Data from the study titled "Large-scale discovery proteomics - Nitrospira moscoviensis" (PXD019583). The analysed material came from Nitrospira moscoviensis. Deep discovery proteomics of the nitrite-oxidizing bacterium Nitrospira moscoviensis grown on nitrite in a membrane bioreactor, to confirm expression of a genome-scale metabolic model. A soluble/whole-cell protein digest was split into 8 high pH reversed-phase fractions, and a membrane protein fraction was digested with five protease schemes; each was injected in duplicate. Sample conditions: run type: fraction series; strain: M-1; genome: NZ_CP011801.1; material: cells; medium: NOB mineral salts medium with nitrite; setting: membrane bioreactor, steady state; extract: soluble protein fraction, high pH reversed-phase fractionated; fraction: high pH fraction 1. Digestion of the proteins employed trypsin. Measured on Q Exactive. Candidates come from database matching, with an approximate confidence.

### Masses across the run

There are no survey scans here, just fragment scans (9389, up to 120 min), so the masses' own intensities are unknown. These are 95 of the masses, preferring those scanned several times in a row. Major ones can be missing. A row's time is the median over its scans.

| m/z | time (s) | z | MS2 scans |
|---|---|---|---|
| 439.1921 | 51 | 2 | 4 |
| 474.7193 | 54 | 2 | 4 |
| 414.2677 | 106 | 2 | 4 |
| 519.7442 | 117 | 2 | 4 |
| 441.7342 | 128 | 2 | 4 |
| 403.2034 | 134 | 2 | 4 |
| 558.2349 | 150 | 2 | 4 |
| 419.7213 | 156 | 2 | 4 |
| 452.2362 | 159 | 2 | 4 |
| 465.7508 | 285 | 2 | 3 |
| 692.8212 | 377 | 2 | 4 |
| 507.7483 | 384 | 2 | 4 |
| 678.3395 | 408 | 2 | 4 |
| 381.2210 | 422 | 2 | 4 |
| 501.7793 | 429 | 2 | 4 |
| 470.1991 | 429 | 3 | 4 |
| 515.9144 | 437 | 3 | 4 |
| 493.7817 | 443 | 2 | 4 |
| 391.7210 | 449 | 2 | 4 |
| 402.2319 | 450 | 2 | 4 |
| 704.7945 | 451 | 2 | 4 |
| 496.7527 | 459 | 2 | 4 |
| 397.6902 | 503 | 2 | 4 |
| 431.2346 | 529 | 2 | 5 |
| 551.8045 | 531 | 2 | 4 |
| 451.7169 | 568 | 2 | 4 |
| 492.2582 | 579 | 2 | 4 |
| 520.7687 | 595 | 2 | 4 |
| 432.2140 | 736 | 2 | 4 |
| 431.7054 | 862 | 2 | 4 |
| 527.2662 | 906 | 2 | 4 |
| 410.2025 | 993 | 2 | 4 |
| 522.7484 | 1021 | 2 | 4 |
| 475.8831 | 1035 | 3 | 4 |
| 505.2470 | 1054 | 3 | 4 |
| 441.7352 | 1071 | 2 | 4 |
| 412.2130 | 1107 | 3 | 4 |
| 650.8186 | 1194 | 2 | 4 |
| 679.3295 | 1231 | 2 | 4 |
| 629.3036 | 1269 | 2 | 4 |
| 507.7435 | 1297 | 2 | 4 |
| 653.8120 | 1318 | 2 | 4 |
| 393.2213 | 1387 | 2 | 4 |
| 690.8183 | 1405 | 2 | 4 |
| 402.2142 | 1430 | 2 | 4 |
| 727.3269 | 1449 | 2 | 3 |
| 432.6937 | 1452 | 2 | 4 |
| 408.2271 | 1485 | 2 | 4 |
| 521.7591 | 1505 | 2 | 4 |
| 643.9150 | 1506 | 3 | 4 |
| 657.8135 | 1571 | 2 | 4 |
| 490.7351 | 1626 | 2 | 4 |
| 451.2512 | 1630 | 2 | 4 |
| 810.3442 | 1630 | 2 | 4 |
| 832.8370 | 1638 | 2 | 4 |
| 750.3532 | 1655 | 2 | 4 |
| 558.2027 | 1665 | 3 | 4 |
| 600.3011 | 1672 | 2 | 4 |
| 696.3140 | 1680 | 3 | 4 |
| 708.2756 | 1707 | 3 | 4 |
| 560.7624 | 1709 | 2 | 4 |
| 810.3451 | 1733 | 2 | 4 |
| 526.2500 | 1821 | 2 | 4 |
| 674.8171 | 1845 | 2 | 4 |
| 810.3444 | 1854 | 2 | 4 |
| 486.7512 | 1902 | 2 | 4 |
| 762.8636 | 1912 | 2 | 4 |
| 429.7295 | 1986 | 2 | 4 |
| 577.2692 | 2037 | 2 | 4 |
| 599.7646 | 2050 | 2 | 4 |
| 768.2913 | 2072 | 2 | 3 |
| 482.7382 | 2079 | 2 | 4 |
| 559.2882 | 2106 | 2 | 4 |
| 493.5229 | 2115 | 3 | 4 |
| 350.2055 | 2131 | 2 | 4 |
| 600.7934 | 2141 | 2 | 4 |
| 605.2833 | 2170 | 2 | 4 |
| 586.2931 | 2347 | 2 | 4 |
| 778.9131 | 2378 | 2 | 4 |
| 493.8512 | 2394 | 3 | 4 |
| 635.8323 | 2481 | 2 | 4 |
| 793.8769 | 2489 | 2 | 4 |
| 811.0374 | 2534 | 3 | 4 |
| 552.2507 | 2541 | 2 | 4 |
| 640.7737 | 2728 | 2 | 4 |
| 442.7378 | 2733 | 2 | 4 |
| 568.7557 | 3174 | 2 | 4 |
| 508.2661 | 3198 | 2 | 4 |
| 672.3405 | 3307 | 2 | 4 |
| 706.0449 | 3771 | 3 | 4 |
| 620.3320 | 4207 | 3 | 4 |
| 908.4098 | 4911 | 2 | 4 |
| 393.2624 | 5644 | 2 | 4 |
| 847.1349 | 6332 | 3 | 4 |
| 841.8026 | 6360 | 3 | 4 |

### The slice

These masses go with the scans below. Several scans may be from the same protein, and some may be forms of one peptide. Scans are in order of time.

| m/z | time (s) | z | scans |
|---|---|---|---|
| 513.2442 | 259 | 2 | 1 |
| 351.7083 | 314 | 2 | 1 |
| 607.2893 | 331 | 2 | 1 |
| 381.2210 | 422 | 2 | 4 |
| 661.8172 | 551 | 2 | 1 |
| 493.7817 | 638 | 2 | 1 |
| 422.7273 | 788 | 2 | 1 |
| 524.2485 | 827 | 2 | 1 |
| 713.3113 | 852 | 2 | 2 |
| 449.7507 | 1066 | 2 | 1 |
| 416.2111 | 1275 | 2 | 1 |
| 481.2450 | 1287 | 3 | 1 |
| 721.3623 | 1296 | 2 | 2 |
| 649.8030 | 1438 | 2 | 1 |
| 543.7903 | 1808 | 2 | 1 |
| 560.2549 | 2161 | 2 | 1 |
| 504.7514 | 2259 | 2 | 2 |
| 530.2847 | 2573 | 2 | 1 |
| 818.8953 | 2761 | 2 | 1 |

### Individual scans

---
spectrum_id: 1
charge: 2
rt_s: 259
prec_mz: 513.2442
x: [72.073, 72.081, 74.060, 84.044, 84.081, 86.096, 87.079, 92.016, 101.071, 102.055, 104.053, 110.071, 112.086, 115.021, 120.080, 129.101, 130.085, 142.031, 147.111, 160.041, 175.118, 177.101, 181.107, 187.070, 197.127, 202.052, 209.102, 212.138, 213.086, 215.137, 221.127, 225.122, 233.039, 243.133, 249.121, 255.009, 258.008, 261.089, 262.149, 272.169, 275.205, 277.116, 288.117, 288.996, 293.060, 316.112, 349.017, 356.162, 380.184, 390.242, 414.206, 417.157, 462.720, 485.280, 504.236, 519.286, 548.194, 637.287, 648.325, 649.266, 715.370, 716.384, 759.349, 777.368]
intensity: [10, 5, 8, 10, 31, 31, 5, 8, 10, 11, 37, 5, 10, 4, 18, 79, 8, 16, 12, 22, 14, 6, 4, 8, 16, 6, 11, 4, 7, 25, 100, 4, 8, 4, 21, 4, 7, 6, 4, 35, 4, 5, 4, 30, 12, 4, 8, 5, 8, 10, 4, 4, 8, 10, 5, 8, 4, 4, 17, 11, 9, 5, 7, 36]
Ranked matches:
1) TFEEESRK | almost certain
Assignments: 221.127 (a2+), 129.101 (y1-H2O+), 777.368 (y6+), 84.081 (imm K-NH3), 249.121 (b2+), 120.080 (imm F), 648.325 (y5+), 147.111 (y1+), 102.055 (imm E), 112.086 (imm R-NH3), 84.044 (imm E-H2O), 390.242 (y3+), 74.060 (a1+), 462.720 (y7++), 519.286 (y4+), 380.184 (y6-H2O++), 130.085 (y1-NH3+), 504.236 (precursor-H2O++)

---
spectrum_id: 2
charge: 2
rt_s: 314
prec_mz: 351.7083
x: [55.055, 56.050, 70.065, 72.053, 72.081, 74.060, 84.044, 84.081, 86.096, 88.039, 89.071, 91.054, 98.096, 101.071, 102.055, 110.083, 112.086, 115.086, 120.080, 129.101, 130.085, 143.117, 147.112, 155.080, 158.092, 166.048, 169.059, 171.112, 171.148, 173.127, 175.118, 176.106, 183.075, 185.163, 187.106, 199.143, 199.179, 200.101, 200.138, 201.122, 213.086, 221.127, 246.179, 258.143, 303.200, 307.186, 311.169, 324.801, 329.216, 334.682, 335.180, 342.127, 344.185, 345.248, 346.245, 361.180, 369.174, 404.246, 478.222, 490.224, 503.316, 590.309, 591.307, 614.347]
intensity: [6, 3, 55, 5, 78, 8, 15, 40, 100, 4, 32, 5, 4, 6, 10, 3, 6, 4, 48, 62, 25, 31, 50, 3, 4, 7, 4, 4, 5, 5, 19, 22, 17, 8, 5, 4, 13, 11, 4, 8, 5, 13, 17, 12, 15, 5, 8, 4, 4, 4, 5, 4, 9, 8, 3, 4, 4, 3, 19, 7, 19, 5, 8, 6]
Ranked matches:
1) AQSLGVK | highly likely
Assignments: 86.096 (imm L/I), 72.081 (imm V), 129.101 (y1-H2O+), 147.112 (y1+), 84.081 (imm K-NH3), 130.085 (y1-NH3+), 503.316 (y5+), 183.075 (b2-NH3+), 246.179 (y2+), 303.200 (y3+), 84.044 (imm Q-NH3), 258.143 (internal SLG), 200.101 (b2+), 614.347 (y6-NH3+), 101.071 (imm Q), 307.186 (y6-H2O++)

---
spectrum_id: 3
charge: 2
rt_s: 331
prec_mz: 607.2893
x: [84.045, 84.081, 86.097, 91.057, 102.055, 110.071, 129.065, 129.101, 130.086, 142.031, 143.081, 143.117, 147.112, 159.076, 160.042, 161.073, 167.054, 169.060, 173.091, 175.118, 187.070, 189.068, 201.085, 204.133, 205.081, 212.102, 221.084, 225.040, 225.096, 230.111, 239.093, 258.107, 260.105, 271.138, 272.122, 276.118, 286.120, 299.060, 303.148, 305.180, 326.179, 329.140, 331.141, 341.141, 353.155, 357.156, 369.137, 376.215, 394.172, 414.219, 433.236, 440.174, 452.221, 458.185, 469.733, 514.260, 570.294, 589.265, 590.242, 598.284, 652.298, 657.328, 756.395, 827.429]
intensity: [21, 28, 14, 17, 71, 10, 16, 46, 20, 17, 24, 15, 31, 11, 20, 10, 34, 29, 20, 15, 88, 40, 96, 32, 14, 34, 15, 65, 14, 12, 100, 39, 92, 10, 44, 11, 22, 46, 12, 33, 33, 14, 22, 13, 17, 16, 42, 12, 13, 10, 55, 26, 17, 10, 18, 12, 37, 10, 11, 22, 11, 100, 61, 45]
Ranked matches:
1) EGAEAVSHGATGK | almost certain
Assignments: 657.328 (y7+), 201.085 (internal AE), 187.070 (b2+), 102.055 (a1+), 756.395 (y8+), 433.236 (y5+), 129.101 (y1-H2O+), 827.429 (y9+), 272.122 (internal AEA), 369.137 (b4-H2O+), 258.107 (b3+), 570.294 (y6+), 305.180 (y3+), 204.133 (y2+), 147.112 (y1+), 169.060 (b2-H2O+), 84.081 (imm K-NH3), 440.174 (b5-H2O+), 598.284 (precursor-H2O++), 84.045 (imm E-H2O), 130.086 (y1-NH3+), 173.091 (internal AT), 469.733 (y10-H2O++), 353.155 (internal SHGA), 129.065 (internal GA), 225.096 (internal SH), 514.260 (y11++), 376.215 (y4+), 230.111 (a3+), 159.076 (a2+), 110.071 (imm H), 414.219 (y9++), 458.185 (b5+)

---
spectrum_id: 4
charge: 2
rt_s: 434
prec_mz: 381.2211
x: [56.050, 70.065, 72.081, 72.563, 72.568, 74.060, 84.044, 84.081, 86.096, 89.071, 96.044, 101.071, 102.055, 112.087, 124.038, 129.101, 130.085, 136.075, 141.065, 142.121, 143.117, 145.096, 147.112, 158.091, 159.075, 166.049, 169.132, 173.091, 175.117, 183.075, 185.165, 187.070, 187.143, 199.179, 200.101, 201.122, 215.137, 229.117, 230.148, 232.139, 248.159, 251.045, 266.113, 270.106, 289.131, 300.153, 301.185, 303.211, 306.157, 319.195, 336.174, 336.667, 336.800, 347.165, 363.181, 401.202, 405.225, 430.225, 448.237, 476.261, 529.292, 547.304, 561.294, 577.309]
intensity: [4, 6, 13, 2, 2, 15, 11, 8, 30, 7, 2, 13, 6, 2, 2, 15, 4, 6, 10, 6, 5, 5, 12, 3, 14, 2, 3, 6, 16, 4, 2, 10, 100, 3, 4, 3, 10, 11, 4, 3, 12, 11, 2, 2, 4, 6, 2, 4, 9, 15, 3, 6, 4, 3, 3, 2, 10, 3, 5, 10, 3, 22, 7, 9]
Ranked matches:
1) TIVEATK | almost certain
Assignments: 187.143 (a2+), 86.096 (imm L/I), 547.304 (y5+), 74.060 (a1+), 129.101 (y1-H2O+), 319.195 (y3+), 72.081 (imm V), 147.112 (y1+), 248.159 (y2+), 84.044 (imm E-H2O), 229.117 (internal VE), 215.137 (b2+), 84.081 (imm K-NH3), 102.055 (imm E), 300.153 (internal VEA), 173.091 (internal AT), 448.237 (y4+), 145.096 (internal AT-CO), 230.148 (y2-H2O+), 130.085 (y1-NH3+), 201.122 (internal VE-CO), 529.292 (y5-H2O+), 430.225 (y4-H2O+), 301.185 (y3-H2O+), 401.202 (internal VEAT)

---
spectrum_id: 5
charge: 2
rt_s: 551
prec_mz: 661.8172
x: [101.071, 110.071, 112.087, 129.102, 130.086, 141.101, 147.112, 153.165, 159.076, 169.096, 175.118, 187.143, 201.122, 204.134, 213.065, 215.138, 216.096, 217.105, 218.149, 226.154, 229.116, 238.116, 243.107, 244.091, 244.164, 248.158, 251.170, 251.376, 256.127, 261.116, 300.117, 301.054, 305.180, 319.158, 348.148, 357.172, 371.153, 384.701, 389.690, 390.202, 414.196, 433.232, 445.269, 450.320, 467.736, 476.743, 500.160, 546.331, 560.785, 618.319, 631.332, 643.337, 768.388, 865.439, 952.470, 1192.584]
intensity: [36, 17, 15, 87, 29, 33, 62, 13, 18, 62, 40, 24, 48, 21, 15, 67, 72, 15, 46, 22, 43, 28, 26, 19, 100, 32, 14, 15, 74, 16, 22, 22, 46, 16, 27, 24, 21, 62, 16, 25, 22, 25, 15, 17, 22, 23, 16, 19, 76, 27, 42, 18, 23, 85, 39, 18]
Ranked matches:
1) SDPASPHGEVQAK | almost certain
Assignments: 129.102 (y1-H2O+), 865.439 (y8+), 560.785 (y11++), 256.127 (internal PAS), 384.701 (y7++), 147.112 (y1+), 201.122 (y2-NH3+), 218.149 (y2+), 631.332 (y6+), 952.470 (y9+), 101.071 (imm Q), 130.086 (y1-NH3+), 238.116 (internal PAS-H2O), 433.232 (y8++), 357.172 (internal EVQ), 476.743 (y9++), 768.388 (y7+), 414.196 (internal GEVQ), 300.117 (b3+), 467.736 (y9-H2O++), 371.153 (b4+), 110.071 (imm H), 445.269 (y4+)

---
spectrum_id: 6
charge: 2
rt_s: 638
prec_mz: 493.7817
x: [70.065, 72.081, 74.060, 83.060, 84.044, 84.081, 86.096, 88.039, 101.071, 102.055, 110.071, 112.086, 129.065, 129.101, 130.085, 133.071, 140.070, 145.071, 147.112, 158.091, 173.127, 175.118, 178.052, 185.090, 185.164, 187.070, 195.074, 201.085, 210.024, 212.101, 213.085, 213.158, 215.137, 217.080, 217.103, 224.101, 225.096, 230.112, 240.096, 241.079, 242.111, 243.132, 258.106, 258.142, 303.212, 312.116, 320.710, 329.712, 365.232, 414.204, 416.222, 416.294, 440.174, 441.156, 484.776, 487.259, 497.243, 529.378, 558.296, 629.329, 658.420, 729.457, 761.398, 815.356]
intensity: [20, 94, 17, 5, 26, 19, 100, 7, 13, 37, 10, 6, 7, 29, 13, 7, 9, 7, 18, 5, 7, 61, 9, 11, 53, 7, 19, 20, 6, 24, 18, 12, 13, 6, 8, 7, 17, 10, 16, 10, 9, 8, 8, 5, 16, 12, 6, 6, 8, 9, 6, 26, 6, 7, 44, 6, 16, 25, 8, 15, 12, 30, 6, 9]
Ranked matches:
1) QEAEIIKR | almost certain
Assignments: 86.096 (imm L/I), 175.118 (y1+), 484.776 (precursor-H2O++), 102.055 (imm E), 729.457 (y6+), 416.294 (y3+), 84.044 (imm E-H2O), 529.378 (y4+), 84.081 (imm K-NH3), 240.096 (b2-H2O+), 303.212 (y2+), 101.071 (a1+), 312.116 (b3-NH3+), 658.420 (y5+), 230.112 (a2+), 241.079 (b2-NH3+), 258.106 (b2+), 365.232 (y6++), 441.156 (b4-NH3+), 320.710 (y5-H2O++), 440.174 (b4-H2O+), 112.086 (imm R-NH3), 329.712 (y5++), 158.091 (y1-NH3+)
Further peaks fit a co-eluting peptide: GTTVAAAGPSR [z=2] - 416.222 (y4+), 487.259 (y5+), 558.296 (y6+), 629.329 (y7+)

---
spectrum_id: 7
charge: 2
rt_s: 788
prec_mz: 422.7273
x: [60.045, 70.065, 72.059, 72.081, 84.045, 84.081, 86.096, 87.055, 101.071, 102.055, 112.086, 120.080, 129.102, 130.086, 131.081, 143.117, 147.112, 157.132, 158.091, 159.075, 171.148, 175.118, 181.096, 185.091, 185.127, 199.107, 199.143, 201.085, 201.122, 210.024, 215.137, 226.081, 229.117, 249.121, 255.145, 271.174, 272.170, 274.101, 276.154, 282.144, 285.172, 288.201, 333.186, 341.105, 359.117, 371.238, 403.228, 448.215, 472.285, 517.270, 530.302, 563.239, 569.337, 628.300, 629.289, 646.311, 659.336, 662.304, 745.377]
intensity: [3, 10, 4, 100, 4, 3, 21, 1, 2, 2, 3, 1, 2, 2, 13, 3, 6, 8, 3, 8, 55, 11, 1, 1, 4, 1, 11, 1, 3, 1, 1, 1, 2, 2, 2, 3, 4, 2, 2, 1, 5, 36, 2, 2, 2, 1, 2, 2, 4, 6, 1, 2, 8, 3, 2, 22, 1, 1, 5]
Ranked matches:
1) VVENDLR | almost certain
Assignments: 72.081 (imm V), 171.148 (a2+), 288.201 (y2+), 646.311 (y5+), 86.096 (imm L/I), 175.118 (y1+), 199.143 (b2+), 517.270 (y4+), 745.377 (y6+), 84.045 (imm E-H2O), 628.300 (y5-H2O+), 201.122 (internal VE-CO), 271.174 (y2-NH3+), 158.091 (y1-NH3+), 112.086 (imm R-NH3), 229.117 (internal VE), 102.055 (imm E), 341.105 (internal END-H2O), 629.289 (y5-NH3+), 359.117 (internal END), 403.228 (y3+), 87.055 (imm N)
Further peaks fit a co-eluting peptide: SADPTVPR [z=2] - 159.075 (b2+), 272.170 (y2+), 274.101 (b3+), 371.238 (y3+), 472.285 (y4+), 569.337 (y5+)

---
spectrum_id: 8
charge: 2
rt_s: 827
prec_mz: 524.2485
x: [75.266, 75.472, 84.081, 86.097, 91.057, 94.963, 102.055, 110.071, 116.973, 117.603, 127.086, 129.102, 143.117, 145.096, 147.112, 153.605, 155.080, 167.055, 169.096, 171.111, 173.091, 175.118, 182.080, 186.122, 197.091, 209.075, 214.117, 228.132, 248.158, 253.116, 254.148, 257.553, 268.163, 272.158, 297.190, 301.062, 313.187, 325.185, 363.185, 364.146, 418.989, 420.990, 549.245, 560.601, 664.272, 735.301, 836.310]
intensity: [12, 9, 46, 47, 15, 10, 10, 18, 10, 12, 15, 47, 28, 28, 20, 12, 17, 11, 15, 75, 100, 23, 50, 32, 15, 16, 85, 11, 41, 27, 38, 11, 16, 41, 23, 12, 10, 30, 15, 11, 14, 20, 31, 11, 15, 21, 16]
Ranked matches:
1) VNVADAN(+0.98)DTK | almost certain
Assignments: 214.117 (b2+), 129.102 (y1-H2O+), 84.081 (imm K-NH3), 248.158 (y2+), 186.122 (a2+), 549.245 (y5+), 735.301 (y7+), 147.112 (y1+), 664.272 (y6+), 363.185 (y3+), 197.091 (b2-NH3+), 313.187 (b3+)

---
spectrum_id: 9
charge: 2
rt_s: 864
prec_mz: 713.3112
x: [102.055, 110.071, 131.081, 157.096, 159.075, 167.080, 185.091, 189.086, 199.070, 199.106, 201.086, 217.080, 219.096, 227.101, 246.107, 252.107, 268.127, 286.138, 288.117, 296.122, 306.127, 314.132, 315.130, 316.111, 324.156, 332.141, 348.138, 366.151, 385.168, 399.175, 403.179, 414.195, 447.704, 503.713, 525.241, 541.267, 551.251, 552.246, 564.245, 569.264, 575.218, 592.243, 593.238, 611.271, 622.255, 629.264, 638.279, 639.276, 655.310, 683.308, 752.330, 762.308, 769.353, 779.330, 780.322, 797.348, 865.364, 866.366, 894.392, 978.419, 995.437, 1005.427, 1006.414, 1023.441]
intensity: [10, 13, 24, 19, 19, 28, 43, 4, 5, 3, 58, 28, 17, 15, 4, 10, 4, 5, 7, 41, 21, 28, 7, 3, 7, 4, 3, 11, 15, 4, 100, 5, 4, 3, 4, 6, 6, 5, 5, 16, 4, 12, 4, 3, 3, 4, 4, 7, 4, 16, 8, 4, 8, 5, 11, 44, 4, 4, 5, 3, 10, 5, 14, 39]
Ranked matches:
1) SASSVHNNPEPSEA | almost certain
Assignments: 403.179 (y4+), 201.086 (y2-H2O+), 797.348 (b8+), 185.091 (internal PS), 296.122 (internal EPS-H2O), 1023.441 (b10+), 314.132 (internal EPS), 167.080 (internal PS-H2O), 217.080 (internal SE), 131.081 (a2+), 306.127 (y3+), 159.075 (b2+), 157.096 (internal PS-CO), 219.096 (y2+), 569.264 (b6+), 683.308 (b7+), 227.101 (internal PE), 385.168 (y4-H2O+), 1006.414 (b10-NH3+), 110.071 (imm H), 366.151 (internal HNN), 780.322 (b8-NH3+), 252.107 (internal HN), 102.055 (imm E), 769.353 (a8+), 288.117 (y3-H2O+), 315.130 (b4-H2O+), 541.267 (a6+), 551.251 (b6-H2O+), 779.330 (b8-H2O+), 1005.427 (b10-H2O+), 199.070 (internal SE-H2O), 894.392 (b9+), 414.195 (b5-H2O+), 399.175 (b8++), 447.704 (b9++), 246.107 (b3+), 189.086 (internal SE-CO), 655.310 (a7+), 199.106 (internal PE-CO), 503.713 (b10-NH3++)

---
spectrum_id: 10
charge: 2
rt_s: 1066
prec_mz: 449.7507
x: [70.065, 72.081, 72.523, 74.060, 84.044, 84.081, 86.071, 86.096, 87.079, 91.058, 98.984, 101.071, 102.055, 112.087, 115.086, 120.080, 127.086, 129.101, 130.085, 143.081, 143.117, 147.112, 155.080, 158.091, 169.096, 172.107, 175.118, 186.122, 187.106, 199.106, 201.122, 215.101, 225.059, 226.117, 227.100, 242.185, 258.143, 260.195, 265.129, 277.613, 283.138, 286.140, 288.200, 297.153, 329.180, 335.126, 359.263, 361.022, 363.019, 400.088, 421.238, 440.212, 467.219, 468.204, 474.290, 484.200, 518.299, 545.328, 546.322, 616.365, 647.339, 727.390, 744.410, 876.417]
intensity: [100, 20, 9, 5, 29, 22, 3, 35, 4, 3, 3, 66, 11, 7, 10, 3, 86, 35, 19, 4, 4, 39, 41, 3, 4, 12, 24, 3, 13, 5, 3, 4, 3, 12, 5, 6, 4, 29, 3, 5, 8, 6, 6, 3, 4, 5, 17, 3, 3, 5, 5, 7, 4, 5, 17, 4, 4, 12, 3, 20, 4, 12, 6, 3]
Ranked matches:
1) GPQAAN(+0.98)VLK | almost certain
Assignments: 70.065 (imm P), 127.086 (a2+), 101.071 (imm Q), 155.080 (b2+), 147.112 (y1+), 86.096 (imm L/I), 129.101 (y1-H2O+), 260.195 (y2+), 84.044 (imm Q-NH3), 84.081 (imm K-NH3), 616.365 (y6+), 72.081 (imm V), 130.085 (y1-NH3+), 474.290 (y4+), 359.263 (y3+), 187.106 (internal N(+0.98)V-CO), 226.117 (internal PQ), 545.328 (y5+), 727.390 (y7-NH3+), 115.086 (internal AA-CO), 283.138 (b3+), 242.185 (y2-H2O+), 286.140 (internal AN(+0.98)V), 421.238 (y8++), 143.081 (internal AA), 215.101 (internal N(+0.98)V), 265.129 (b3-H2O+), 297.153 (internal PQA)

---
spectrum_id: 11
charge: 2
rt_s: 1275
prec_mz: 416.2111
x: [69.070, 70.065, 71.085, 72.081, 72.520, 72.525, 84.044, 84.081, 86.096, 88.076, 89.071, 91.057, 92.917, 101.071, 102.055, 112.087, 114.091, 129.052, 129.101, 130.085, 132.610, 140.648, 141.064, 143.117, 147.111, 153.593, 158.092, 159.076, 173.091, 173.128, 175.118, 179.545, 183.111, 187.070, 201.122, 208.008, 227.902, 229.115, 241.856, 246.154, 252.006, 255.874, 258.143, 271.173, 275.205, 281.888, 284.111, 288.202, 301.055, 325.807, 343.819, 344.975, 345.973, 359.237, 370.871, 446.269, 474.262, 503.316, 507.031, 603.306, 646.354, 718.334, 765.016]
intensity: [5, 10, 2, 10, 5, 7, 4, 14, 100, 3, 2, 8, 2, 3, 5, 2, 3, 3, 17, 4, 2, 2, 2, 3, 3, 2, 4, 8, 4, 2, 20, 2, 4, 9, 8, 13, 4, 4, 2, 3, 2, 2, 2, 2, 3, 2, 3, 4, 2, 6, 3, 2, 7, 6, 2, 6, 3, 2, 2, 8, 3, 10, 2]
Ranked matches:
1) IDEDLAR | almost certain
Assignments: 86.096 (imm L/I), 175.118 (y1+), 718.334 (y6+), 603.306 (y5+), 201.122 (a2+), 359.237 (y3+), 102.055 (imm E), 229.115 (b2+), 84.044 (imm E-H2O), 158.092 (y1-NH3+), 474.262 (y4+), 246.154 (y2+), 112.087 (imm R-NH3)

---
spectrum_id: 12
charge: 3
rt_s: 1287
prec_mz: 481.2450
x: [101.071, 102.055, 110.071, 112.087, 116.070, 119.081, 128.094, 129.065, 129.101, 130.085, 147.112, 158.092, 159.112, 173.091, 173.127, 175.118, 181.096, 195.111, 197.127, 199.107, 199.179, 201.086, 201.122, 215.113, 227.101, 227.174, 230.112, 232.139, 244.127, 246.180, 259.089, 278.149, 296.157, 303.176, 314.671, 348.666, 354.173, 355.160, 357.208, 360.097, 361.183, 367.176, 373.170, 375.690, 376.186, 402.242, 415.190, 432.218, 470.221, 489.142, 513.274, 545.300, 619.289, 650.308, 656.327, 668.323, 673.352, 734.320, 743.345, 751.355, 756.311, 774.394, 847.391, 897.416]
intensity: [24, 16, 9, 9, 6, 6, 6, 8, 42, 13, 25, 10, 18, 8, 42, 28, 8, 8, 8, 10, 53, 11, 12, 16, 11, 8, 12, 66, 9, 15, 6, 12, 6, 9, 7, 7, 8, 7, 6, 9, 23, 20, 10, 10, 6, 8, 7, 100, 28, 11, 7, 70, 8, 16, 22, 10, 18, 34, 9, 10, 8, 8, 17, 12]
Ranked matches:
1) KDEPPTTQIAEGR | almost certain
Assignments: 432.218 (y4+), 545.300 (y5+), 232.139 (y2+), 470.221 (b4+), 175.118 (y1+), 101.071 (imm Q), 361.183 (y3+), 656.327 (y6-NH3+), 673.352 (y6+), 215.113 (y2-NH3+), 102.055 (imm E), 650.308 (b6-H2O+), 897.416 (b8+), 230.112 (internal TQ), 278.149 (internal PPT-H2O), 227.101 (b2-NH3+), 201.086 (internal AE), 158.092 (y1-NH3+), 373.170 (b3+), 751.355 (b7-H2O+), 668.323 (b6+), 199.107 (internal PT), 112.087 (imm R-NH3), 244.127 (b2+), 181.096 (y3++), 173.091 (internal AE-CO), 195.111 (internal PP), 355.160 (b3-H2O+), 415.190 (y4-NH3+), 296.157 (internal PPT), 376.186 (b7-H2O++)

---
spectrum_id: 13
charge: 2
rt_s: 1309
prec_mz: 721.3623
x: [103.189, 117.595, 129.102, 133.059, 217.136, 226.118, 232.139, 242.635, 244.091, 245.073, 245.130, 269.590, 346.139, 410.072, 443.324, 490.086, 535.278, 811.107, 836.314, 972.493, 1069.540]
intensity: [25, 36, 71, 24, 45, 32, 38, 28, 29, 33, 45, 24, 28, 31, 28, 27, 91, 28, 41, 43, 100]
Ranked matches:
1) KDEPPTTQIAEGR | highly likely
Assignments: 535.278 (y10++), 972.493 (y9+), 232.139 (y2+), 226.118 (b2-H2O+)

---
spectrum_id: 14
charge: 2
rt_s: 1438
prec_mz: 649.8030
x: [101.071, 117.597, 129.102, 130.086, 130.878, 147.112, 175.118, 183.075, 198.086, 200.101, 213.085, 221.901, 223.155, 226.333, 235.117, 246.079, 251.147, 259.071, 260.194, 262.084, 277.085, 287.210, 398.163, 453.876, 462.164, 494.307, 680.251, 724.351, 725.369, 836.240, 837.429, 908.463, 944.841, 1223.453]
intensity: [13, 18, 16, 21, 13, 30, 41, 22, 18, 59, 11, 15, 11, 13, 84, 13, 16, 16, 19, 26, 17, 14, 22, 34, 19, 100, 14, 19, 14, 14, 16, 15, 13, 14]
Ranked matches:
1) GGM(+15.99)EALDDPHIK | almost certain
Assignments: 494.307 (y4+), 147.112 (y1+), 262.084 (b3+), 398.163 (b5-CH4SO+), 130.086 (y1-NH3+), 724.351 (y6+), 462.164 (b5+), 260.194 (y2+), 198.086 (b3-CH4SO+), 837.429 (y7+), 129.102 (y1-H2O+), 908.463 (y8+)

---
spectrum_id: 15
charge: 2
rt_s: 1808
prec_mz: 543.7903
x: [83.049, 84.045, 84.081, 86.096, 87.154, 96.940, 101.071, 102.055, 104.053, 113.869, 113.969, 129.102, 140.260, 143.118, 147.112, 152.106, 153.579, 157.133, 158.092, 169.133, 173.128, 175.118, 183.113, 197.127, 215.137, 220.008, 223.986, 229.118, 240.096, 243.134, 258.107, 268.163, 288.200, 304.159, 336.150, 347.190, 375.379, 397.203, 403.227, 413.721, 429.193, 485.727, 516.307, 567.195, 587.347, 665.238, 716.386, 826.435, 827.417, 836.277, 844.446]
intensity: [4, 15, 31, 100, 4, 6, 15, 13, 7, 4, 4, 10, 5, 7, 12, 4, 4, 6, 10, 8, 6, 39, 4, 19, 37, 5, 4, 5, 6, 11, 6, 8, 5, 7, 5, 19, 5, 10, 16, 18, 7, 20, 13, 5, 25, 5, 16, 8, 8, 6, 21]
Ranked matches:
1) LEQEALVER | almost certain
Assignments: 86.096 (imm L/I), 175.118 (y1+), 215.137 (a2+), 587.347 (y5+), 844.446 (y7+), 413.721 (y7-H2O++), 403.227 (y3+), 716.386 (y6+), 84.045 (imm E-H2O), 101.071 (imm Q), 516.307 (y4+), 102.055 (imm E), 243.134 (b2+), 158.092 (y1-NH3+), 827.417 (y7-NH3+), 826.435 (y7-H2O+), 304.159 (y2+), 240.096 (internal EQ-H2O), 258.107 (internal EQ), 229.118 (internal VE)

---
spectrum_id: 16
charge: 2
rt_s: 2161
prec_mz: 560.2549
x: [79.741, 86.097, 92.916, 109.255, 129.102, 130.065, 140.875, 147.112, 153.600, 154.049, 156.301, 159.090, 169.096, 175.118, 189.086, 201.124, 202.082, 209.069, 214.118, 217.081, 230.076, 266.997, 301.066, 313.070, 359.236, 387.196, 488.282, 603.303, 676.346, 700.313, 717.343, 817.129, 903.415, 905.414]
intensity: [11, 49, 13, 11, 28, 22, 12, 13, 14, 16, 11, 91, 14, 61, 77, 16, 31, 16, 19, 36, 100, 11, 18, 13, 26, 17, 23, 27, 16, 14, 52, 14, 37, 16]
Ranked matches:
1) SEWNDEAIR | almost certain
Assignments: 230.076 (internal ND), 159.090 (imm W), 189.086 (a2+), 175.118 (y1+), 717.343 (y6+), 86.097 (imm L/I), 903.415 (y7+), 217.081 (b2+), 202.082 (internal ND-CO), 603.303 (y5+), 359.236 (y3+), 488.282 (y4+), 700.313 (y6-NH3+)

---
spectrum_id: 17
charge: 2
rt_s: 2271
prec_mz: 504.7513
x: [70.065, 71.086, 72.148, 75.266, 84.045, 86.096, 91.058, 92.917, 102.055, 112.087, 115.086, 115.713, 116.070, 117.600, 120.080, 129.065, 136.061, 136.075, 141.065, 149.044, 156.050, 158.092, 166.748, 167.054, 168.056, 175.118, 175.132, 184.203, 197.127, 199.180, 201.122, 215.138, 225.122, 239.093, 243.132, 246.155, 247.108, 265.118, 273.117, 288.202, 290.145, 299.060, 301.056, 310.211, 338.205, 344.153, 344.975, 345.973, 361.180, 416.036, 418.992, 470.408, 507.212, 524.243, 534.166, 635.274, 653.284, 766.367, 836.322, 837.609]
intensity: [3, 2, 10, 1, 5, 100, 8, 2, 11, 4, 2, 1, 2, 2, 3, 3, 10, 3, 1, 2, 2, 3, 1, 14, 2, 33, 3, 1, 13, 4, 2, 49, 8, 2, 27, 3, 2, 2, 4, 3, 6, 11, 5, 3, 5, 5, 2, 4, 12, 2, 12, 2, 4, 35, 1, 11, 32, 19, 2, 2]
Ranked matches:
1) ELIEYADR | almost certain
Assignments: 86.096 (imm L/I), 215.138 (a2+), 524.243 (y4+), 175.118 (y1+), 653.284 (y5+), 243.132 (b2+), 766.367 (y6+), 361.180 (y3+), 102.055 (a1+), 635.274 (y5-H2O+), 225.122 (b2-H2O+), 290.145 (y2+), 338.205 (b3-H2O+), 84.045 (imm E-H2O), 344.153 (y3-NH3+), 273.117 (y2-NH3+), 112.087 (imm R-NH3), 507.212 (y4-NH3+), 158.092 (y1-NH3+), 136.075 (imm Y)

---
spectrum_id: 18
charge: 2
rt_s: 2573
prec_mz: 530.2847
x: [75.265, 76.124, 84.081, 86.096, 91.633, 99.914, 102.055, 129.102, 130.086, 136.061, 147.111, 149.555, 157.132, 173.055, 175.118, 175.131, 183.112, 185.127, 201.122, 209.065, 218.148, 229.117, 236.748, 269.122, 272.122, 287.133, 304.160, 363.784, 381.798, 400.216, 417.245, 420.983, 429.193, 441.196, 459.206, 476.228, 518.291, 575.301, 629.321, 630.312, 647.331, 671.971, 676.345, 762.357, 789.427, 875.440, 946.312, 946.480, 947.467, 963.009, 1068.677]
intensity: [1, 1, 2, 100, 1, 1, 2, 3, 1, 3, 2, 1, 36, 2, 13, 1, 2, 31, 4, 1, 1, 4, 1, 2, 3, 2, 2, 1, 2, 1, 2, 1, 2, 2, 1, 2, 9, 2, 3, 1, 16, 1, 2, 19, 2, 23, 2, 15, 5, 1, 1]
Ranked matches:
1) IALDETIER | almost certain
Assignments: 86.096 (imm L/I), 157.132 (a2+), 185.127 (b2+), 875.440 (y7+), 762.357 (y6+), 647.331 (y5+), 946.480 (y8+), 175.118 (y1+), 518.291 (y4+), 229.117 (internal LD), 201.122 (internal LD-CO), 629.321 (y5-H2O+), 417.245 (y3+), 304.160 (y2+), 102.055 (imm E), 287.133 (y2-NH3+), 429.193 (internal ALDE), 400.216 (y3-NH3+), 459.206 (internal LDET)

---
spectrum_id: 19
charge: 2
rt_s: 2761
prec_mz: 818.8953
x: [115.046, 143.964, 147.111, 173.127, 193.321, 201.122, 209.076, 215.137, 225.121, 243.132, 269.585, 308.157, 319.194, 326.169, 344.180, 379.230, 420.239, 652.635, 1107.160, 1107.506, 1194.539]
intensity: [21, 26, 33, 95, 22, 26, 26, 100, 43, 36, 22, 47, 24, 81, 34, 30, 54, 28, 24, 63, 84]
Ranked matches:
1) ELTVSGDEGTLDTATK | highly likely
Assignments: 215.137 (a2+), 173.127 (internal TV-CO), 1194.539 (y12+), 326.169 (b3-H2O+), 1107.506 (y11+), 420.239 (y4+), 225.121 (b2-H2O+), 243.132 (b2+), 344.180 (b3+), 147.111 (y1+), 201.122 (internal TV), 319.194 (y3+)

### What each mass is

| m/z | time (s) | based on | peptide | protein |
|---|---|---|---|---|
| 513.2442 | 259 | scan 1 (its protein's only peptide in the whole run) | TFEEESRK | DUF507 domain-containing protein (A0A0K2GBB8) (rests on one peptide) |
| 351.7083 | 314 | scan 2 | AQSLGVK | argG |
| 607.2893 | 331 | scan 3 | EGAEAVSHGATGK | argG |
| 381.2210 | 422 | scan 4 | TIVEATK | aclA |
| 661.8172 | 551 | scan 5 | SDPASPHGEVQAK | AMP-dependent synthetase and ligase (A0A0K2GDX8) |
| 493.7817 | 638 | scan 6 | QEAEIIKR | aclA |
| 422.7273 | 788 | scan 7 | VVENDLR | phoU |
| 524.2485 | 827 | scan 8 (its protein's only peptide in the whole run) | VNVADAN(+0.98)DTK | fabG (rests on one peptide) |
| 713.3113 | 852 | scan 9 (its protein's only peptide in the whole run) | SASSVHNNPEPSEA | aroC (rests on one peptide) |
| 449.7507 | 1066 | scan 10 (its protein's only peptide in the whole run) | GPQAAN(+0.98)VLK | cspE (rests on one peptide) |
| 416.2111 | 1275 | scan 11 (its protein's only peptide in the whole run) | IDEDLAR | xfp (rests on one peptide) |
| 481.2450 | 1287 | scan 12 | KDEPPTTQIAEGR | Uncharacterized protein (A0A0K2GD89) |
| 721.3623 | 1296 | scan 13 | KDEPPTTQIAEGR | Uncharacterized protein (A0A0K2GD89) |
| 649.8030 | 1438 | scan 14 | GGM(+15.99)EALDDPHIK | aclA |
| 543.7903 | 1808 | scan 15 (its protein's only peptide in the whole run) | LEQEALVER | Putative Sodium/calcium antiporter (A0A0K2GH51) (rests on one peptide) |
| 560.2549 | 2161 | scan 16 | SEWNDEAIR | DUF262 domain-containing protein (A0A0K2GFJ8) |
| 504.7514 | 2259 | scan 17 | ELIEYADR | argG |
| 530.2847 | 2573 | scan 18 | IALDETIER | Gas vesicle protein (A0A0K2GH95) |
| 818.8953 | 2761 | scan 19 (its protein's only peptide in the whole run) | ELTVSGDEGTLDTATK | LPS export ABC transporter periplasmic protein LptC (A0A0K2G9N4) (rests on one peptide) |

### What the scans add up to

- Scans 2, 3 and 17: 3 peptides of Argininosuccinate synthase (argG, A0A0K2G8A9). These scans cover residues 54-60, 112-124 and 158-165 of its 404 residues.
- Scans 4, 6 and 14: 3 peptides of ATP citrate lyase, alpha subunit (aclA, A0A0K2G940). These scans cover residues 68-74, 94-105 and 400-407 of its 606 residues.